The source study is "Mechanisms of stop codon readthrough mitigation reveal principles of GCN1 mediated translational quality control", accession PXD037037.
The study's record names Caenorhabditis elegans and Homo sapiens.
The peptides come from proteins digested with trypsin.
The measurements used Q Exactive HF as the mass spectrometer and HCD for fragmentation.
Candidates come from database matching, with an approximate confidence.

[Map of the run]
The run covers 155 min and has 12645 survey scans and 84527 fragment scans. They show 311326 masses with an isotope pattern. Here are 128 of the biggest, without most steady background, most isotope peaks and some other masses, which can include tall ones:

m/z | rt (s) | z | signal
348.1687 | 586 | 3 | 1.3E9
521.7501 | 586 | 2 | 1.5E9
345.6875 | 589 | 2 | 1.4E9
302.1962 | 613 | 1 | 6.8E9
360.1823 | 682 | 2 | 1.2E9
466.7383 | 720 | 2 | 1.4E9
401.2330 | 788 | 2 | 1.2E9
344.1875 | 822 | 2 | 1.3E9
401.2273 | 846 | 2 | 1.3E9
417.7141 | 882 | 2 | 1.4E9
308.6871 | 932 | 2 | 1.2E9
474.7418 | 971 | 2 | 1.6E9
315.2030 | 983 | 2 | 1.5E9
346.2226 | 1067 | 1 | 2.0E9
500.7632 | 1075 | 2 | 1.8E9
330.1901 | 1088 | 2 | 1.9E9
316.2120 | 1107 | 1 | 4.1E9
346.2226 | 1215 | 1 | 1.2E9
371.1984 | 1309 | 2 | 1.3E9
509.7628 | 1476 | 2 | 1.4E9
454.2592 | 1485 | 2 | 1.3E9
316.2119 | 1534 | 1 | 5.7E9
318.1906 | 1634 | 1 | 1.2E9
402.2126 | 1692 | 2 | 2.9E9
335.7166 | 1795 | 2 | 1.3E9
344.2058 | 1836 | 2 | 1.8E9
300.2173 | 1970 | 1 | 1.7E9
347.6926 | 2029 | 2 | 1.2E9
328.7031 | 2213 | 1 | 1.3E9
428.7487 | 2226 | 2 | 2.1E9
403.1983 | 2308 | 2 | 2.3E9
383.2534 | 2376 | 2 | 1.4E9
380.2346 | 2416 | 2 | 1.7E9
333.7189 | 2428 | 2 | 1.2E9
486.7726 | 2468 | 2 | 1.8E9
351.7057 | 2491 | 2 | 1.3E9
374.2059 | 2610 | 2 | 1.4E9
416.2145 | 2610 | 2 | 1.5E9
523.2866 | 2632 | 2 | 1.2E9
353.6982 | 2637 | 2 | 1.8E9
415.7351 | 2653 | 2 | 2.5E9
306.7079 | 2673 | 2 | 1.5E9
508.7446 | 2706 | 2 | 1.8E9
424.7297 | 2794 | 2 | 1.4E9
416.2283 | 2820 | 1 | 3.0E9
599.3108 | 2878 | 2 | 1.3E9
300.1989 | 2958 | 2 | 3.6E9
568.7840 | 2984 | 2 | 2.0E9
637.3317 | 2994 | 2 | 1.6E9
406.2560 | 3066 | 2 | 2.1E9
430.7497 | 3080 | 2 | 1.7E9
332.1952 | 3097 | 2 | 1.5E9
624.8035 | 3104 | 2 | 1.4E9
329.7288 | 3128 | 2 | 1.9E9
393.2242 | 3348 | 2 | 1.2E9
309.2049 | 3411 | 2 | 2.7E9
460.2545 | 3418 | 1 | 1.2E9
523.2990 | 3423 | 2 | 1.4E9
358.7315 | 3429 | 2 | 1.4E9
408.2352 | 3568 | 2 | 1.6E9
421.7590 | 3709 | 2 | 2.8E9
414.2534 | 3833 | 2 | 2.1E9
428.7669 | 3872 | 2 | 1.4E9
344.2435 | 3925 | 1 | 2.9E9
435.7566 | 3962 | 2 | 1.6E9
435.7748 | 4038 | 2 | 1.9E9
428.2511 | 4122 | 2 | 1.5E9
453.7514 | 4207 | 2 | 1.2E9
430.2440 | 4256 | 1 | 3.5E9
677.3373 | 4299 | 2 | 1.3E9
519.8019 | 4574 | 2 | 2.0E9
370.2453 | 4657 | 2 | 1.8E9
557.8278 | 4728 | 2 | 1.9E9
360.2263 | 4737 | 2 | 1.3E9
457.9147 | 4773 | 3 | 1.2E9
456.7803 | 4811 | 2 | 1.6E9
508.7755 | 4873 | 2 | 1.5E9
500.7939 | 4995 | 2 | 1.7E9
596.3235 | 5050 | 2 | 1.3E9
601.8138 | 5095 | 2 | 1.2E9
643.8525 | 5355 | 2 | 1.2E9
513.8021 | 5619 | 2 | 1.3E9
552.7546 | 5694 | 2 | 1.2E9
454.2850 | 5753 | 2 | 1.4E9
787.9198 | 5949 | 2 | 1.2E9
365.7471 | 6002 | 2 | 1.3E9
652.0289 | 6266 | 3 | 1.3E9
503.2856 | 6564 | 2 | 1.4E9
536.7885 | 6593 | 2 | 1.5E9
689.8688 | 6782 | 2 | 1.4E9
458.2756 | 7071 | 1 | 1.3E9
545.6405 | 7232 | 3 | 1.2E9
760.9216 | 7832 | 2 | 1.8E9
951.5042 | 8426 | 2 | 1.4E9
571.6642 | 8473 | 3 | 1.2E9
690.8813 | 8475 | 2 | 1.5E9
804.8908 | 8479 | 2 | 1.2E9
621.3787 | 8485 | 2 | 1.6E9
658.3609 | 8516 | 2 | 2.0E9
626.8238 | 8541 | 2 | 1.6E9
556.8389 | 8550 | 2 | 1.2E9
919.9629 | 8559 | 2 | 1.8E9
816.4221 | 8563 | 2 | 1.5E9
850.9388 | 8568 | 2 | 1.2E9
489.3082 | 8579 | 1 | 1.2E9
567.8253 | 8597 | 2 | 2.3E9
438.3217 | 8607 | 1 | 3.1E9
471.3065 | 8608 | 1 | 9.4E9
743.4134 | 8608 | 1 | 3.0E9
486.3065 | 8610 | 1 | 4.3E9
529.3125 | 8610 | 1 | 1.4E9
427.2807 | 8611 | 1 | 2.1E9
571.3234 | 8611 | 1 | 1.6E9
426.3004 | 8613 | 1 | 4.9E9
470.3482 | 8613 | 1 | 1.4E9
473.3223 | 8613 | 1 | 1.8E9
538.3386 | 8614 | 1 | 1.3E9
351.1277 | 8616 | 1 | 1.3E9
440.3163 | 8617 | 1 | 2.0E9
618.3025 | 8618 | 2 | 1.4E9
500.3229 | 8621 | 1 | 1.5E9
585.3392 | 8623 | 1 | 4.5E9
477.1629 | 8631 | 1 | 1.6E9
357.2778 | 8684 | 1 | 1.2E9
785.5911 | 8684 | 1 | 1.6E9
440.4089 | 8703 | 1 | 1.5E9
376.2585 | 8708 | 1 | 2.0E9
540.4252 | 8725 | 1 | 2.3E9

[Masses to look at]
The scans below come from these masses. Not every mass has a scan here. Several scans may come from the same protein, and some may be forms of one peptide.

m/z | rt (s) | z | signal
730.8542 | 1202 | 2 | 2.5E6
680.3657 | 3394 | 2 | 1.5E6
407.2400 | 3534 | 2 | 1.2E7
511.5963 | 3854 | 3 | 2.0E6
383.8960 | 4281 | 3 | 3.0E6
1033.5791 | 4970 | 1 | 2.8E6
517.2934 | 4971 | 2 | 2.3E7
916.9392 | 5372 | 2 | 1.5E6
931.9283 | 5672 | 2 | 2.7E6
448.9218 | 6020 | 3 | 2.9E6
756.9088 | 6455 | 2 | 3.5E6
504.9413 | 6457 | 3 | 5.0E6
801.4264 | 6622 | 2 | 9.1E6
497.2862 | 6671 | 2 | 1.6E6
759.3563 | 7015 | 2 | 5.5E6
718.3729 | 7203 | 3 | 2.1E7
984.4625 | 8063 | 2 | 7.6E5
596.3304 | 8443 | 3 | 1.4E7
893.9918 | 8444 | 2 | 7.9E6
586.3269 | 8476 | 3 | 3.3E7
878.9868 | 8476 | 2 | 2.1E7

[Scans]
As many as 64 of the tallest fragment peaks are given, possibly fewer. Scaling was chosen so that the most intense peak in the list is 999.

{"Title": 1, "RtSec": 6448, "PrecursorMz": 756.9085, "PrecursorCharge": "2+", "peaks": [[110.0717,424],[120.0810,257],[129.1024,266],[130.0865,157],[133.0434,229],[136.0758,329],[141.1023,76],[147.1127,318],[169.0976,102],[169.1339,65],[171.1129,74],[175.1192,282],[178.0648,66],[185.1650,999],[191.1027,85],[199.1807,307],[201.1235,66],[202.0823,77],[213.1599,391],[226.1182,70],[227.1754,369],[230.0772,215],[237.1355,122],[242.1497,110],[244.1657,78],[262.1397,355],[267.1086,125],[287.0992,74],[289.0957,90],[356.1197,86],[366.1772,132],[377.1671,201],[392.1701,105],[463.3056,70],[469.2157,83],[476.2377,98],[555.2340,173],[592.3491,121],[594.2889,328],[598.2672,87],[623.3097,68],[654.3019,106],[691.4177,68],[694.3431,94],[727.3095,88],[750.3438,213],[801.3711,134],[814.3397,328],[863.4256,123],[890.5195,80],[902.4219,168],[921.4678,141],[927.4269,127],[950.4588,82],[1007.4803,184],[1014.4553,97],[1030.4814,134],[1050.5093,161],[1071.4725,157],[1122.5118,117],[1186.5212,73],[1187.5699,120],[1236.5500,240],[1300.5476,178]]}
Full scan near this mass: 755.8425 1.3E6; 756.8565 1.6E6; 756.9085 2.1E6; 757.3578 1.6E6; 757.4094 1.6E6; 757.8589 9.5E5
ID: LLVHEVQAFVDDK
Confidence: very strong, 99%
Source protein: Translocation protein SEC62 (sec-62, Q18093)
Fragment matches: 110.0717 immonium H, 120.0810 immonium F, 129.1024 y1-H2O, 130.0865 y1-NH3, 147.1127 y1, 199.1807 a2, 227.1754 b2, 262.1397 y2, 366.1772 int VHE, 377.1671 y3, 463.3056 b4, 476.2377 y4, 592.3491 b5, 594.2889 y10 2+, 623.3097 y5, 691.4177 b6, 694.3431 y6, 890.5195 b8, 921.4678 y8, 1050.5093 y9, 1187.5699 y10
Likely interfering peptide: LVNDGSLSEEM(ox)FR [z=2] - 175.1192 y1, 213.1599 b2, 598.2672 y4, 727.3095 y5, 814.3397 y6, 927.4269 y7, 1014.4553 y8, 1071.4725 y9, 1300.5476 y11

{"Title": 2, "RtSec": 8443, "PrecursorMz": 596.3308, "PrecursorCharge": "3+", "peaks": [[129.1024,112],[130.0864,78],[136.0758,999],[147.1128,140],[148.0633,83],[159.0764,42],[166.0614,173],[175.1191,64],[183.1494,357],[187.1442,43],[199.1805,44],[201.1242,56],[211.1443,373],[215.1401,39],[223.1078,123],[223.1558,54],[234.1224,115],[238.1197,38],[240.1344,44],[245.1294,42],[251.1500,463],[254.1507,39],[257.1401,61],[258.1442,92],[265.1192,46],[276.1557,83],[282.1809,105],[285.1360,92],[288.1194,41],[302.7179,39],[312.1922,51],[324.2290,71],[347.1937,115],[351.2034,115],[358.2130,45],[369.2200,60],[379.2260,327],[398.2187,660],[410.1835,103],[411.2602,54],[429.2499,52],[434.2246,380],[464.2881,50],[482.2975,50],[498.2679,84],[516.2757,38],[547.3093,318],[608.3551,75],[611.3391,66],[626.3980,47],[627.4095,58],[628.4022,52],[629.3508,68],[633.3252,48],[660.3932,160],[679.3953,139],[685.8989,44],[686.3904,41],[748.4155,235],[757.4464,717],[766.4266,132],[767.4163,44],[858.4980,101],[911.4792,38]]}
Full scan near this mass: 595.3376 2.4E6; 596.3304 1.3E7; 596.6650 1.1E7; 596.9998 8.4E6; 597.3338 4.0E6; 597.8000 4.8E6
ID: IHFPLASYTPLISAEK
Confidence: very strong, 99%
Source protein: a variant or close relative of Tubulin alpha-2 chain (tba-2, P34690)
Fragment matches: 129.1024 y1-H2O, 130.0864 y1-NH3, 136.0758 immonium Y, 147.1128 y1, 159.0764 int AS, 183.1494 int PL-CO, 201.1242 int IS, 211.1443 int PL, 223.1558 a2, 245.1294 int FP, 251.1500 b2, 257.1401 int HF-CO, 258.1442 y2-H2O, 265.1192 int YT, 276.1557 y2, 282.1809 int PLA, 285.1360 int HF, 288.1194 int SAE, 312.1922 int TPL, 324.2290 int PLI, 347.1937 y3, 358.2130 int FPL, 379.2260 y7 2+, 398.2187 b3, 411.2602 int PLIS, 429.2499 int FPLA, 434.2246 y4, 482.2975 int PLISA, 547.3093 y5, 608.3551 b5, 611.3391 int PLISAE, 633.3252 int PLASYT, 660.3932 y6, 679.3953 b6, 748.4155 b7-H2O, 757.4464 y7, 766.4266 b7, 858.4980 y8, 911.4792 b8-H2O

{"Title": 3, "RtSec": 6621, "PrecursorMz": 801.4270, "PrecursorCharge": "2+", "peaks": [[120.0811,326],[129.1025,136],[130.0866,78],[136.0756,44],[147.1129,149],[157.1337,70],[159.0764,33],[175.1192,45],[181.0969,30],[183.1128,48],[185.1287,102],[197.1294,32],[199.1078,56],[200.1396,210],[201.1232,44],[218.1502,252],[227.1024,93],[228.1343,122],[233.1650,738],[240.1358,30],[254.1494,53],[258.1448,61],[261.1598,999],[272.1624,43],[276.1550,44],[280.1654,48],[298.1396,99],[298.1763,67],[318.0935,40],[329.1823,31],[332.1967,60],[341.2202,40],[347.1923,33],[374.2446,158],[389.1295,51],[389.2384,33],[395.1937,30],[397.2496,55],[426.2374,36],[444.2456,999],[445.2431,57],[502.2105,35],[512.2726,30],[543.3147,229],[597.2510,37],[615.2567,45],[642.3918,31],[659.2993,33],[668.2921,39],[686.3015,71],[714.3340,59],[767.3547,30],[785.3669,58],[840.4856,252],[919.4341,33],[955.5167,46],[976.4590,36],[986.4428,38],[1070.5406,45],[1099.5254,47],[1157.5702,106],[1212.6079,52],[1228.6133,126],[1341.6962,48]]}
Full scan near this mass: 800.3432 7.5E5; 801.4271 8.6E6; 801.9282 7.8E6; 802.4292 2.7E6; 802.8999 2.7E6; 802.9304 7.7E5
ID: IFIASDDPTVVPEAK
Confidence: very strong, 99%
Source protein: Alpha-(1,6)-fucosyltransferase (fut-8, G5EFE7)
Fragment matches: 120.0811 immonium F, 129.1025 y1-H2O, 130.0866 y1-NH3, 147.1129 y1, 157.1337 int IA-CO, 159.0764 int AS, 181.0969 int PT-H2O, 185.1287 int IA, 197.1294 int VP, 199.1078 int PT, 200.1396 y2-H2O, 201.1232 y2-NH3, 218.1502 y2, 227.1024 int PE, 233.1650 a2, 254.1494 int IAS-H2O, 261.1598 b2, 272.1624 int IAS, 280.1654 int PTV-H2O, 298.1396 int PEA, 298.1763 int PTV, 318.0935 int SDD, 329.1823 y3-H2O, 332.1967 int FIA, 347.1923 y3, 374.2446 b3, 389.1295 int ASDD, 426.2374 y4-H2O, 444.2456 y4, 543.3147 y5, 840.4856 y8, 955.5167 y9, 1070.5406 y10, 1157.5702 y11, 1228.6133 y12, 1341.6962 y13

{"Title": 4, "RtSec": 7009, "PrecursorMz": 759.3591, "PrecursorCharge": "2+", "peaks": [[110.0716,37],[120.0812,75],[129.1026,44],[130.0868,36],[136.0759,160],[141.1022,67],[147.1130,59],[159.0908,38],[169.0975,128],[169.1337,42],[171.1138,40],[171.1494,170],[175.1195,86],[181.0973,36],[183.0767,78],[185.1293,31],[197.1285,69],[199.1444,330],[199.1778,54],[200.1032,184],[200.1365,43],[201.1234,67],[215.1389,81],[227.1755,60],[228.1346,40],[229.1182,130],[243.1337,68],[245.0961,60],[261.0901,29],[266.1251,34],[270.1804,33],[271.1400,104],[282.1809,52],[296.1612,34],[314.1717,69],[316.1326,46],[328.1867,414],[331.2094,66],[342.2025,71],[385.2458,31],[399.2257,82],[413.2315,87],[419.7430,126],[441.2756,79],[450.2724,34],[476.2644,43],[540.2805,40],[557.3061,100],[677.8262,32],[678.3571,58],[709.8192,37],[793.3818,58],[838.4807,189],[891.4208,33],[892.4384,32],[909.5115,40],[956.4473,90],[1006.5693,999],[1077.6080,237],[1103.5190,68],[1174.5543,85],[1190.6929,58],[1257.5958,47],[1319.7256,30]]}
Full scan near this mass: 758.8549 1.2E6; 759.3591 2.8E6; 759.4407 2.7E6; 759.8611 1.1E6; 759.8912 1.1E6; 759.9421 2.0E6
ID: VPM(ox)AFYDTTPFGR
Confidence: strong, 90%
Source protein: Multidrug resistance-associated protein 1 (mrp-4, G5EFP3)
Fragment matches: 120.0812 immonium F, 136.0759 immonium Y, 169.1337 a2, 175.1195 y1, 197.1285 b2, 476.2644 y4, 677.8262 y12-CH4SO 2+, 678.3571 y6, 709.8192 y12 2+, 793.3818 y7, 956.4473 y8, 1103.5190 y9, 1174.5543 y10, 1257.5958 y11-CH4SO
Likely interfering peptide: VVEIAPAPALPEGVR [z=2] - 199.1444 b2, 328.1867 b3, 331.2094 y3, 557.3061 y5, 838.4807 y8, 909.5115 y9, 1006.5693 y10, 1077.6080 y11, 1190.6929 y12, 1319.7256 y13

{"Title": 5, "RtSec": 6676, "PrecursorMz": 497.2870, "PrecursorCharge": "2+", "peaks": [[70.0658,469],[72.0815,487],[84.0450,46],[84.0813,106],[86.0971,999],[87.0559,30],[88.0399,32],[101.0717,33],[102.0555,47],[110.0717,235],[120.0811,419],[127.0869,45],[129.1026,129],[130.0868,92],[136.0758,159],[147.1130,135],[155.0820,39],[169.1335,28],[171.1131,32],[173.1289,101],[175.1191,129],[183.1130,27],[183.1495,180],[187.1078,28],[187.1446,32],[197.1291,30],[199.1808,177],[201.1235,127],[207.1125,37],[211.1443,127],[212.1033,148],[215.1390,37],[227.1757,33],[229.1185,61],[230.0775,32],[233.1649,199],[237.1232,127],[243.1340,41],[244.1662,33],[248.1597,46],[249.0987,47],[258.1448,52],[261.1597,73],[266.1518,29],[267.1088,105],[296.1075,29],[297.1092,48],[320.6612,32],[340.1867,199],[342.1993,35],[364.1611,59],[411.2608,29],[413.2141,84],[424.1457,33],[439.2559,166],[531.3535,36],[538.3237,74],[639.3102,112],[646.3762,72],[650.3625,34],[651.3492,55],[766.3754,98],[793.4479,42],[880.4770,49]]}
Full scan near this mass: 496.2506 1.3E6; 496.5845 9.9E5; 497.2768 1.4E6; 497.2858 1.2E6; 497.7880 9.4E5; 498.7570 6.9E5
ID: ISFN(deam)GLLTK
Confidence: strong, 85%
Next best: something unlisted (very weak, 15%)
Source protein: Peroxisomal biogenesis factor 3 (prx-3, Q18028)
Fragment matches: 84.0813 immonium K-NH3, 86.0971 immonium L/I, 120.0811 immonium F, 129.1026 y1-H2O, 130.0868 y1-NH3, 147.1130 y1, 173.1289 a2, 183.1130 b2-H2O, 201.1235 b2, 248.1597 y2, 531.3535 y5, 646.3762 y6, 793.4479 y7, 880.4770 y8

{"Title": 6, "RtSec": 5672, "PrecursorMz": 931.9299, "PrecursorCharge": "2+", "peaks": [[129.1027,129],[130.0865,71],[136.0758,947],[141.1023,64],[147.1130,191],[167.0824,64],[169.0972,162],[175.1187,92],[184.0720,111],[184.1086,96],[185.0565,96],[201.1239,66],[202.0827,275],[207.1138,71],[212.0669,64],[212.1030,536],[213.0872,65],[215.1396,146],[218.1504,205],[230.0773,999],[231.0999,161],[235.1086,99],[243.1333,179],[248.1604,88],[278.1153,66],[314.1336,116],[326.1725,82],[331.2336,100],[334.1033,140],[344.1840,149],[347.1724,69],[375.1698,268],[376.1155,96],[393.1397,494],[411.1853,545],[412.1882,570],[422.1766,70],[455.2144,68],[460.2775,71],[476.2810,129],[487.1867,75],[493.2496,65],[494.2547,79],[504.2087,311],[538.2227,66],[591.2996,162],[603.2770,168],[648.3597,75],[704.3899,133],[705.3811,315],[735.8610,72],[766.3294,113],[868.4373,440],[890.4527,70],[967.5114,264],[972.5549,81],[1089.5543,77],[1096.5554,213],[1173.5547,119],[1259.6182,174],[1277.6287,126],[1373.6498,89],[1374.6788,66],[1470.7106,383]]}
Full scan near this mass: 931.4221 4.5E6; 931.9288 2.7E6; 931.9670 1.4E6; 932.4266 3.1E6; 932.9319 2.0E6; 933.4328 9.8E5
ID: NDYPNYEVYGSTEIAK
Confidence: very strong, 99%
Source protein: Alpha-(1,6)-fucosyltransferase (fut-8, G5EFE7)
Fragment matches: 129.1027 y1-H2O, 130.0865 y1-NH3, 136.0758 immonium Y, 147.1130 y1, 184.1086 int PN-CO, 201.1239 y2-NH3, 202.0827 a2, 212.0669 b2-H2O, 212.1030 int PN, 213.0872 int TE-H2O, 215.1396 int EI-CO, 218.1504 y2, 230.0773 b2, 231.0999 int TE, 243.1333 int EI, 278.1153 int NY, 326.1725 int TEI-H2O, 331.2336 y3, 344.1840 int TEI, 375.1698 int YPN, 376.1155 b3-NH3, 393.1397 b3, 460.2775 y4, 504.2087 int PNYE, 603.2770 int PNYEV, 648.3597 y6, 705.3811 y7, 735.8610 y13 2+, 868.4373 y8, 967.5114 y9, 1096.5554 y10, 1259.6182 y11, 1373.6498 y12, 1470.7106 y13

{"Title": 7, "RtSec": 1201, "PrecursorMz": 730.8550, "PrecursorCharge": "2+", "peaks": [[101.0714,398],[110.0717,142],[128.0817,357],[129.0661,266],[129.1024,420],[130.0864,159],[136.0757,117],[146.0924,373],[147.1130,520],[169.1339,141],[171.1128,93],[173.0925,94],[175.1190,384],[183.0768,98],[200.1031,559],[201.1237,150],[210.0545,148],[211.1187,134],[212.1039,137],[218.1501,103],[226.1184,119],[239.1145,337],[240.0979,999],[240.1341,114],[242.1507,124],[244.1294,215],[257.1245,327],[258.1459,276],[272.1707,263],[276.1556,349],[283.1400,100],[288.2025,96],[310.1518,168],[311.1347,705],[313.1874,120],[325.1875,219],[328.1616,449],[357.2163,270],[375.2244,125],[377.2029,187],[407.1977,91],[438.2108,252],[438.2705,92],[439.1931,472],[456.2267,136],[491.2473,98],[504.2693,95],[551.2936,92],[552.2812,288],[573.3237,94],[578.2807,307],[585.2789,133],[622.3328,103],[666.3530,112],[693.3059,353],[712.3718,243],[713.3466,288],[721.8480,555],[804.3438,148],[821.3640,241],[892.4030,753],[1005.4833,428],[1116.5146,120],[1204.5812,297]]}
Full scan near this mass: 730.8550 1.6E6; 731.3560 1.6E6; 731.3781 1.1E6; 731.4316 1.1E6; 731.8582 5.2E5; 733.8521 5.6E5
ID: QQAQLAQDSNTEK
Confidence: very strong, 99%
Source protein: NADH dehydrogenase [ubiquinone] 1 alpha subcomplex subunit 12 (CELE_Y116A8C.30, E8MDW0)
Fragment matches: 101.0714 a1, 129.1024 y1-H2O, 130.0864 y1-NH3, 147.1130 y1, 200.1031 int QA, 239.1145 b2-H2O, 240.0979 b2-NH3, 242.1507 int QL, 257.1245 b2, 258.1459 y2-H2O, 276.1556 y2, 310.1518 b3-H2O, 311.1347 b3-NH3, 313.1874 int AQL, 328.1616 b3, 377.2029 y3, 438.2108 b4-H2O, 439.1931 b4-NH3, 491.2473 y4, 551.2936 b5-H2O, 552.2812 b5-NH3, 578.2807 y5, 622.3328 b6-H2O, 693.3059 y6, 721.8480 prec-H2O 2+, 804.3438 y7-NH3, 821.3640 y7, 892.4030 y8, 1005.4833 y9, 1116.5146 y10-NH3, 1204.5812 y11

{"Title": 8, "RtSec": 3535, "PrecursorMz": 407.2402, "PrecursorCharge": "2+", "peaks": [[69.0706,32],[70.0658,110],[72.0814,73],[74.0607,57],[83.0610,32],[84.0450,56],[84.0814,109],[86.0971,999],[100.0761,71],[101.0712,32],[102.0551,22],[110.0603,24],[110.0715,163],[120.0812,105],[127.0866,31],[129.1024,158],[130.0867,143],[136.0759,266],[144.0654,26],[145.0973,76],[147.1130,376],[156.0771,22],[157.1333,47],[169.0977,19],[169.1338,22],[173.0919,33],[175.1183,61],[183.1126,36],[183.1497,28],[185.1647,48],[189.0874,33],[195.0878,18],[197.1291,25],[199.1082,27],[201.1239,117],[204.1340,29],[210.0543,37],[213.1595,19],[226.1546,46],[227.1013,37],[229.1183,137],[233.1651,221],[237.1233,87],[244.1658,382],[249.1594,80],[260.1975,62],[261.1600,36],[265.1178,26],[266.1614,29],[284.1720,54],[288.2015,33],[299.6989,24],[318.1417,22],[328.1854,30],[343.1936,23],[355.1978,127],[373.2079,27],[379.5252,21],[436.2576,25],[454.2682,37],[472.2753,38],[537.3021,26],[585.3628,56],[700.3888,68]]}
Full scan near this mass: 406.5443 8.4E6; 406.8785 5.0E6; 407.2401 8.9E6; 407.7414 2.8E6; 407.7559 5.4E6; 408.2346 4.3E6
ID: IDIVEPK
Confidence: very strong, 99%
Source protein: Cation-transporting P-type ATPase N-terminal domain-containing protein (catp-3, O16331)
Fragment matches: 70.0658 immonium P, 72.0814 immonium V, 84.0450 immonium E-H2O, 84.0814 immonium K-NH3, 86.0971 immonium L/I, 102.0551 immonium E, 129.1024 y1-H2O, 130.0867 y1-NH3, 147.1130 y1, 185.1647 int IV-CO, 199.1082 int EP-CO, 201.1239 a2, 213.1595 int IV, 226.1546 y2-H2O, 227.1013 int EP, 229.1183 b2, 244.1658 y2, 328.1854 int DIV, 355.1978 y3-H2O, 373.2079 y3, 454.2682 y4-H2O, 472.2753 y4, 585.3628 y5, 700.3888 y6

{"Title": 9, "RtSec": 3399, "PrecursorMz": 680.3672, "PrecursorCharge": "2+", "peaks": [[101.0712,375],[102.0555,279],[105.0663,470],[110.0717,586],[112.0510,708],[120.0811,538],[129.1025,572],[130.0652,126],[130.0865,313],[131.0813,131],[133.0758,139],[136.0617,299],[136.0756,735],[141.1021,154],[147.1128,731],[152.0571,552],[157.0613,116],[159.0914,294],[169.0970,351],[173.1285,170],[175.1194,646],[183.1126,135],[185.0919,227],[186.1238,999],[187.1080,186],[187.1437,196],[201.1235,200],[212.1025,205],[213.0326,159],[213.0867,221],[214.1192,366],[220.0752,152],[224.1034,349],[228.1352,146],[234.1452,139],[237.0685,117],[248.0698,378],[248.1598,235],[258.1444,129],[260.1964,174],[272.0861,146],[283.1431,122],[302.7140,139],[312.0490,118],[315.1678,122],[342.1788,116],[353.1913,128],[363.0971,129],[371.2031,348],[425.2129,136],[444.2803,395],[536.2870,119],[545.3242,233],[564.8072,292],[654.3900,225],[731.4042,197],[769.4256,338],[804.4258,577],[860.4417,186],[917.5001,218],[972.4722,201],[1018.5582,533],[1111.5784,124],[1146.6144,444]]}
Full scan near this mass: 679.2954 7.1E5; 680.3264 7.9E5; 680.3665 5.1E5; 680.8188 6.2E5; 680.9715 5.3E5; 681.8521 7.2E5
ID: NVQTISNEIK(cm)R
Confidence: moderate, 70%
Next best: something unlisted (very weak, 30%)
Source protein: ATP synthase F(0) complex subunit B1, mitochondrial (asb-1, Q20053), if the peptide is right
Fragment matches: 101.0712 immonium Q, 102.0555 immonium E, 175.1194 y1, 186.1238 a2, 214.1192 b2, 315.1678 int ISN, 342.1788 b3, 425.2129 b4-H2O, 564.8072 y9-H2O 2+, 804.4258 y6, 917.5001 y7, 1018.5582 y8, 1146.6144 y9

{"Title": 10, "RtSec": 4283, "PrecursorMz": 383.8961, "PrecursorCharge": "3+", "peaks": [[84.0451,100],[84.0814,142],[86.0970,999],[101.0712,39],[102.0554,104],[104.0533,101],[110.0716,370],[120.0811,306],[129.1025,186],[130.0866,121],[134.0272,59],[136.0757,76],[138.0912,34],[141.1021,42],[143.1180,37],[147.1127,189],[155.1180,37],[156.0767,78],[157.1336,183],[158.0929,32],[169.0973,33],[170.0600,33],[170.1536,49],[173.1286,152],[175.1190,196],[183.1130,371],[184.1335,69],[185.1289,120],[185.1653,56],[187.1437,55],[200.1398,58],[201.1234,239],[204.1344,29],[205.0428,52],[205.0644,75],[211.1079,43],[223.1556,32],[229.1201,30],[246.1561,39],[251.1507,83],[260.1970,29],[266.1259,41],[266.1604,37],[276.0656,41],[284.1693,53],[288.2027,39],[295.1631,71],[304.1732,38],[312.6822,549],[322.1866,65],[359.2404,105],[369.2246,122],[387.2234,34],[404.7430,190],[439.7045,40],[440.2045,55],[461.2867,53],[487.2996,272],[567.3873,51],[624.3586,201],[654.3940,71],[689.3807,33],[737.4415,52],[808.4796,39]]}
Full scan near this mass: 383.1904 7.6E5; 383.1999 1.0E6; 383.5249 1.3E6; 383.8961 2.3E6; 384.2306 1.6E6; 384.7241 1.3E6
ID: EVIALHQLAR
Confidence: very strong, 99%
Source protein: DUF19 domain-containing protein (CELE_F54D5.4, Q20770)
Fragment matches: 84.0451 immonium E-H2O, 86.0970 immonium L/I, 101.0712 immonium Q, 102.0554 a1, 110.0716 immonium H, 157.1336 int IA-CO, 158.0929 y1-NH3, 175.1190 y1, 185.1289 int IA, 201.1234 a2, 211.1079 b2-H2O, 223.1556 int LH-CO, 229.1201 b2, 246.1561 y2, 251.1507 int LH, 266.1259 int HQ, 304.1732 y5-NH3 2+, 312.6822 y5 2+, 322.1866 int ALH, 359.2404 y3, 369.2246 y6 2+, 387.2234 b7-H2O 2+, 404.7430 y7 2+, 461.2867 y8 2+, 487.2996 y4, 624.3586 y5, 737.4415 y6, 808.4796 y7

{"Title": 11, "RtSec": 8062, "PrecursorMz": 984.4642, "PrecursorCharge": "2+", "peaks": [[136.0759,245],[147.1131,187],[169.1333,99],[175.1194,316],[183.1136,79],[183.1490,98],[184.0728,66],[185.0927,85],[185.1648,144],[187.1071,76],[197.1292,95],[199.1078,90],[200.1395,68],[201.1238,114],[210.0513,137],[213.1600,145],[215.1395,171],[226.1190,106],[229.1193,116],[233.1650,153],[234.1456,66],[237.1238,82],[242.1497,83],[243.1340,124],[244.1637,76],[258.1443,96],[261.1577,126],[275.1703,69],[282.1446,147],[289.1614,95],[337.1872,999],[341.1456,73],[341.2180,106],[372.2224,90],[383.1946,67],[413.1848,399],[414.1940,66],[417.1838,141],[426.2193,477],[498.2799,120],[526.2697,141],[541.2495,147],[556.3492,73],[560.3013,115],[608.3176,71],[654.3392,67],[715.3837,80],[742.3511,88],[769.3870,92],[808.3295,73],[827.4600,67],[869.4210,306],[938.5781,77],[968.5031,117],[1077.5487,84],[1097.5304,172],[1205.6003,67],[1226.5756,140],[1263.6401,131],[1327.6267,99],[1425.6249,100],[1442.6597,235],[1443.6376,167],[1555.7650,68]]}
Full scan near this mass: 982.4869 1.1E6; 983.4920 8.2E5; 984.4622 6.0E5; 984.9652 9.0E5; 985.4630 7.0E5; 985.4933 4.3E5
ID: (pyro)-QIGMIDTEEVTNLDHNR
Confidence: very strong, 99%
Source protein: Cation-transporting P-type ATPase N-terminal domain-containing protein (catp-3, O16331)
Fragment matches: 175.1194 y1, 197.1292 a2, 282.1446 b3, 289.1614 y2, 413.1848 b4, 417.1838 int GMID, 426.2193 y3, 526.2697 b5, 541.2495 y4, 654.3392 y5, 742.3511 b7, 869.4210 y7, 968.5031 y8, 1097.5304 y9, 1226.5756 y10, 1327.6267 y11, 1425.6249 y12-NH3, 1442.6597 y12, 1555.7650 y13

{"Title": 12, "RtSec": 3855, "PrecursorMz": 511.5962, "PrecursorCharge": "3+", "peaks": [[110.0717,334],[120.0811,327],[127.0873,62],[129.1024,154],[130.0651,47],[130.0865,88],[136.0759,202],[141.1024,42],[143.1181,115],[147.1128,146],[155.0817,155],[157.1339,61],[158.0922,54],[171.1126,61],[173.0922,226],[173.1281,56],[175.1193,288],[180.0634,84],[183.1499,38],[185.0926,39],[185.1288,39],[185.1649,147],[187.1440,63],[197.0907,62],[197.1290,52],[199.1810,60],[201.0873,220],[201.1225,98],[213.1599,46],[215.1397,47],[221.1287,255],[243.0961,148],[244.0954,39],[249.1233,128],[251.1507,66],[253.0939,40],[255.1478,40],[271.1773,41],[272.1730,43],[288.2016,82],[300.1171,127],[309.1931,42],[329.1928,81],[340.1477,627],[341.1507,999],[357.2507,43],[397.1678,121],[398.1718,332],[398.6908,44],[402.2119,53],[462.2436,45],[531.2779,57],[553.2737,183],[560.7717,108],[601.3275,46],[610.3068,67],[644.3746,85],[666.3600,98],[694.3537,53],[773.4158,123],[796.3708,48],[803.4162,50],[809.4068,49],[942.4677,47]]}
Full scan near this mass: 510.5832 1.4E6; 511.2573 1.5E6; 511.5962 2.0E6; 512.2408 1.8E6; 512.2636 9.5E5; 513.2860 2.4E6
ID: AEIVTTDHIGSAYR
Confidence: very strong, 99%
Source protein: RuvB-like 2 (ruvb-2, Q9GZH2)
Fragment matches: 110.0717 immonium H, 136.0759 immonium Y, 158.0922 y1-NH3, 173.0922 a2, 175.1193 y1, 201.0873 b2, 402.2119 y7 2+, 553.2737 y5, 560.7717 y10 2+, 610.3068 y11 2+, 666.3600 y6, 803.4162 y7

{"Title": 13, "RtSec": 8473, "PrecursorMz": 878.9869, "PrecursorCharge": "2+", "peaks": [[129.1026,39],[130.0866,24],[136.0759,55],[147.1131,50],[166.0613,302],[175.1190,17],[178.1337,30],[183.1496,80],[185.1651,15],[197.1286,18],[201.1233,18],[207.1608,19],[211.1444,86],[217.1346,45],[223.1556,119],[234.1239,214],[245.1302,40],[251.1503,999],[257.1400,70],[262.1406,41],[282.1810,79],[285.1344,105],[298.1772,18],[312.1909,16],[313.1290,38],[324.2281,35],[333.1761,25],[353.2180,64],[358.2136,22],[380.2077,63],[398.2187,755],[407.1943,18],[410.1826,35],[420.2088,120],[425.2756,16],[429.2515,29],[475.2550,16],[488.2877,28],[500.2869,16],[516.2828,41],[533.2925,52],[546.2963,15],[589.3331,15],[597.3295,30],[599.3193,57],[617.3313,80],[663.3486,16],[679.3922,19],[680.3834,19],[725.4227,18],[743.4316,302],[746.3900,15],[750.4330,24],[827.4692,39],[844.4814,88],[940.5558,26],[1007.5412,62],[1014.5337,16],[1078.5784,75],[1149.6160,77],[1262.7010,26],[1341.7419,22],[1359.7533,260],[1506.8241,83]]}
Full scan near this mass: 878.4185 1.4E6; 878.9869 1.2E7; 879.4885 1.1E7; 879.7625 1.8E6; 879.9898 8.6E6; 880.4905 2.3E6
ID: IHFPLAAYTPLISADK
Confidence: very strong, 99%
Source protein: a variant or close relative of Tubulin alpha-2 chain (tba-2, P34690)
Fragment matches: 129.1026 y1-H2O, 130.0866 y1-NH3, 136.0759 immonium Y, 147.1131 y1, 183.1496 int PL-CO, 201.1233 int IS, 211.1444 int PL, 217.1346 int FP-CO, 223.1556 a2, 245.1302 int FP, 251.1503 b2, 257.1400 int HF-CO, 262.1406 y2, 282.1810 int PLA, 285.1344 int HF, 312.1909 int TPL, 324.2281 int PLI, 333.1761 y3, 353.2180 int PLAA, 358.2136 int FPL, 380.2077 b3-H2O, 398.2187 b3, 407.1943 int AAYT, 420.2088 y4, 425.2756 int TPLI, 429.2515 int FPLA, 475.2550 int YTPL, 516.2828 int PLAAY, 533.2925 y5, 617.3313 int PLAAYT, 679.3922 b6, 680.3834 y13 2+, 725.4227 y7-H2O, 743.4316 y7, 750.4330 b7, 844.4814 y8, 1007.5412 y9, 1014.5337 b9, 1078.5784 y10, 1149.6160 y11, 1262.7010 y12, 1341.7419 y13-H2O, 1359.7533 y13, 1506.8241 y14

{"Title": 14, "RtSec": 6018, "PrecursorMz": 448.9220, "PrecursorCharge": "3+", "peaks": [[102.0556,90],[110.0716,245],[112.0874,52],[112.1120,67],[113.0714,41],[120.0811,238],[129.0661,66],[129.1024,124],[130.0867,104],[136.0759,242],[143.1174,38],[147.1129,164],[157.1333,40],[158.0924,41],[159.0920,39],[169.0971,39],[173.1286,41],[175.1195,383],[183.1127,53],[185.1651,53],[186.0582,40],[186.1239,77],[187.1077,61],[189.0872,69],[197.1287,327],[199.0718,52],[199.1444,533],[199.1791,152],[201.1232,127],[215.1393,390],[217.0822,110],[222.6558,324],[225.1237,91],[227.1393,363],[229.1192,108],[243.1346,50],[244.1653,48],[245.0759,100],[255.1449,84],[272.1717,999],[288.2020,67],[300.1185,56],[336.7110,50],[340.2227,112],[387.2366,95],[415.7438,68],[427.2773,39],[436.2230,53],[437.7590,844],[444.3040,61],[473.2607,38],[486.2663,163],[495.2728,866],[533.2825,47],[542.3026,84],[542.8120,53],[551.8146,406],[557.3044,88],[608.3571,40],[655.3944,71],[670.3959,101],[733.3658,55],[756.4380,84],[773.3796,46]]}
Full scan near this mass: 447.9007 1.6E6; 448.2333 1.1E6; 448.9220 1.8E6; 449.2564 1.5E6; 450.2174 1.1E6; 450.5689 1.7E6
ID: ELIDTTLDRIR
Confidence: weak, 60%
Next best: EIIDTTLDRIR (weak, 40%)
Source protein: a variant or close relative of Tubulin alpha-2 chain (tba-2, P34690)
Fragment matches under the best match: 102.0556 a1, 112.0874 immonium R-NH3, 158.0924 y1-NH3, 175.1195 y1, 189.0872 int DT-CO, 199.0718 int DT-H2O, 201.1232 int ID-CO, 215.1393 a2, 217.0822 int DT, 222.6558 y3 2+, 225.1237 b2-H2O, 229.1192 int ID, 243.1346 b2, 288.2020 y2, 336.7110 y5 2+, 387.2366 y6 2+, 427.2773 y3-NH3, 437.7590 y7 2+, 444.3040 y3, 486.2663 y8-H2O 2+, 495.2728 y8 2+, 542.3026 y4-NH3, 542.8120 y9-H2O 2+, 551.8146 y9 2+, 608.3571 y10 2+, 655.3944 y5-NH3, 756.4380 y6-NH3

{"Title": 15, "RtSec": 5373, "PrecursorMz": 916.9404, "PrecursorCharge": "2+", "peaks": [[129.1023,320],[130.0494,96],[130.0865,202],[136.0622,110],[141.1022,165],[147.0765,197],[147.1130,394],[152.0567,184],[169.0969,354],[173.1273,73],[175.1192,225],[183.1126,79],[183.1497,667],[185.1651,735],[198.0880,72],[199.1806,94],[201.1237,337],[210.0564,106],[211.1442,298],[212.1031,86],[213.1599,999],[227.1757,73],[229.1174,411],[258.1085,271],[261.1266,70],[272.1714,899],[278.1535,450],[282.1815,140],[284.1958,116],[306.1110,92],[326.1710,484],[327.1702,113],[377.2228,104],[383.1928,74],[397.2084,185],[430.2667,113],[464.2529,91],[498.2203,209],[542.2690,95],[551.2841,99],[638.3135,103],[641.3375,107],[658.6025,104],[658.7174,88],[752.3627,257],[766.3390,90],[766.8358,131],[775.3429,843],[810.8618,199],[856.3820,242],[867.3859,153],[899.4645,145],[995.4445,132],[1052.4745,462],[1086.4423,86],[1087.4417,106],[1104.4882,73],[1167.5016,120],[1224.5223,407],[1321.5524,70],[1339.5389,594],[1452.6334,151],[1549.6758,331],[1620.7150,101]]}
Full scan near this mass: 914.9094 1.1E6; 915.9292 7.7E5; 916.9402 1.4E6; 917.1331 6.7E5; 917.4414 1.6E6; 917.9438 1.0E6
ID: LVAPLDGDGQDNSSSVMK
Confidence: very strong, 99%
Source protein: Peroxisomal biogenesis factor 3 (prx-3, Q18028)
Fragment matches: 129.1023 y1-H2O, 130.0865 y1-NH3, 141.1022 int AP-CO, 147.1130 y1, 169.0969 int AP, 183.1497 int PL-CO, 185.1651 a2, 201.1237 int LD-CO, 211.1442 int PL, 213.1599 b2, 229.1174 int LD, 261.1266 y2-NH3, 278.1535 y2, 282.1815 int APL, 284.1958 b3, 326.1710 int PLD, 377.2228 y3, 383.1928 int PLDG, 397.2084 int APLD, 464.2529 y4, 498.2203 y9 2+, 551.2841 y5, 638.3135 y6, 752.3627 y7, 766.3390 y15-H2O 2+, 766.8358 y15-NH3 2+, 775.3429 y15 2+, 810.8618 y16 2+, 867.3859 y8, 995.4445 y9, 1052.4745 y10, 1167.5016 y11, 1224.5223 y12, 1339.5389 y13, 1452.6334 y14, 1549.6758 y15, 1620.7150 y16

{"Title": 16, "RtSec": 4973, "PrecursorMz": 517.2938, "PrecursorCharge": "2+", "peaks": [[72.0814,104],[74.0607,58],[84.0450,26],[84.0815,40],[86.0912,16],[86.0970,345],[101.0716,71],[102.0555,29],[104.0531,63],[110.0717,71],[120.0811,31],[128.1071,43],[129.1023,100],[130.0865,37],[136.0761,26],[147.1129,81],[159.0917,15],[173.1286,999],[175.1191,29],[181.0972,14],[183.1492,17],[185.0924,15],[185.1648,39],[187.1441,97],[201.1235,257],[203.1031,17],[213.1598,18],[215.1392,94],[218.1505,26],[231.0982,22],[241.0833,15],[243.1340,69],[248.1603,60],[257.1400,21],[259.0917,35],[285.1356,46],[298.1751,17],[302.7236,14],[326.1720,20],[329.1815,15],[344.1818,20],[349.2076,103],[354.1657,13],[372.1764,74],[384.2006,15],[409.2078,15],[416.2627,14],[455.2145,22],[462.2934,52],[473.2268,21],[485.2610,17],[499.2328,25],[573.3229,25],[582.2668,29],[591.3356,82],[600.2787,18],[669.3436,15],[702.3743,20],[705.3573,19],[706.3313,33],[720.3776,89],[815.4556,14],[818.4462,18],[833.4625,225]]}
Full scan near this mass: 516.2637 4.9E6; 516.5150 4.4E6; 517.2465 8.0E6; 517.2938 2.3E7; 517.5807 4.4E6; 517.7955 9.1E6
ID: TVLEELTTK
Confidence: very strong, 99%
Source protein: Proteasome subunit alpha type-4 (pas-3, Q9N599)
Fragment matches: 72.0814 immonium V, 74.0607 a1, 84.0450 immonium E-H2O, 84.0815 immonium K-NH3, 86.0970 immonium L/I, 102.0555 immonium E, 129.1023 y1-H2O, 130.0865 y1-NH3, 147.1129 y1, 173.1286 a2, 185.0924 int TT-H2O, 185.1648 int VL-CO, 187.1441 int LT-CO, 201.1235 b2, 203.1031 int TT, 213.1598 int VL, 215.1392 int LT, 231.0982 int EE-CO, 241.0833 int EE-H2O, 243.1340 int LE, 248.1603 y2, 259.0917 int EE, 326.1720 int ELT-H2O, 344.1818 int ELT, 349.2076 y3, 354.1657 int LEE-H2O, 372.1764 int LEE, 462.2934 y4, 473.2268 int EELT, 485.2610 int LEEL, 573.3229 y5-H2O, 591.3356 y5, 702.3743 y6-H2O, 720.3776 y6, 815.4556 y7-H2O, 833.4625 y7

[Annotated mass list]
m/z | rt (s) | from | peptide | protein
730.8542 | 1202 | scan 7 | QQAQLAQDSNTEK | NADH dehydrogenase [ubiquinone] 1 alpha subcomplex subunit 12 (E8MDW0)
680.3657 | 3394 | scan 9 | NVQTISNEIK(cm)R (uncertain) | asb-1, if the peptide is right
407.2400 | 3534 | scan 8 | IDIVEPK | catp-3
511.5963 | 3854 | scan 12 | AEIVTTDHIGSAYR | ruvb-2
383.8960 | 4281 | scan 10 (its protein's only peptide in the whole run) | EVIALHQLAR | DUF19 domain-containing protein (Q20770) (rests on one peptide)
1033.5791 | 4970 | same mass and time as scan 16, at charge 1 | TVLEELTTK | pas-3
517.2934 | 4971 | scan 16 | TVLEELTTK | pas-3
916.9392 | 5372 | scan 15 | LVAPLDGDGQDNSSSVMK | prx-3
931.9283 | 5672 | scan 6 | NDYPNYEVYGSTEIAK | fut-8
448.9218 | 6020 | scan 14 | ELIDTTLDRIR (I or L uncertain) | a variant or close relative of tba-2
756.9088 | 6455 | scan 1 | LLVHEVQAFVDDK | sec-62
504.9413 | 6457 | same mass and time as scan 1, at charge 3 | LLVHEVQAFVDDK | sec-62
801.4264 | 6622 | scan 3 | IFIASDDPTVVPEAK | fut-8
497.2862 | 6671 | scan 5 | ISFN(deam)GLLTK | prx-3
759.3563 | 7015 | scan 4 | VPM(ox)AFYDTTPFGR | mrp-4
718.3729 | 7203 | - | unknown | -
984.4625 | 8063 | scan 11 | (pyro)-QIGMIDTEEVTNLDHNR | catp-3
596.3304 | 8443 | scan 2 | IHFPLASYTPLISAEK | a variant or close relative of tba-2
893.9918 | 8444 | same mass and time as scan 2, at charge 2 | IHFPLASYTPLISAEK | a variant or close relative of tba-2
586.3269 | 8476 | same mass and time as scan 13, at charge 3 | IHFPLAAYTPLISADK | a variant or close relative of tba-2
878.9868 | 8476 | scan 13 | IHFPLAAYTPLISADK | a variant or close relative of tba-2

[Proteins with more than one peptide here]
- Scans 2, 13 and 14: 3 peptides of Tubulin alpha-2 chain (tba-2, P34690) or of its close relatives.
- Scans 3 and 6: 2 peptides of Alpha-(1,6)-fucosyltransferase (fut-8, G5EFE7). These scans cover residues 391-421 of its 559 residues.
- Scans 5 and 15: 2 peptides of Peroxisomal biogenesis factor 3 (prx-3, Q18028). These scans cover residues 245-271 of its 353 residues.
- Scans 8 and 11: 2 peptides of Cation-transporting P-type ATPase N-terminal domain-containing protein (catp-3, O16331). These scans cover residues 56-62 and 668-684 of its 1054 residues.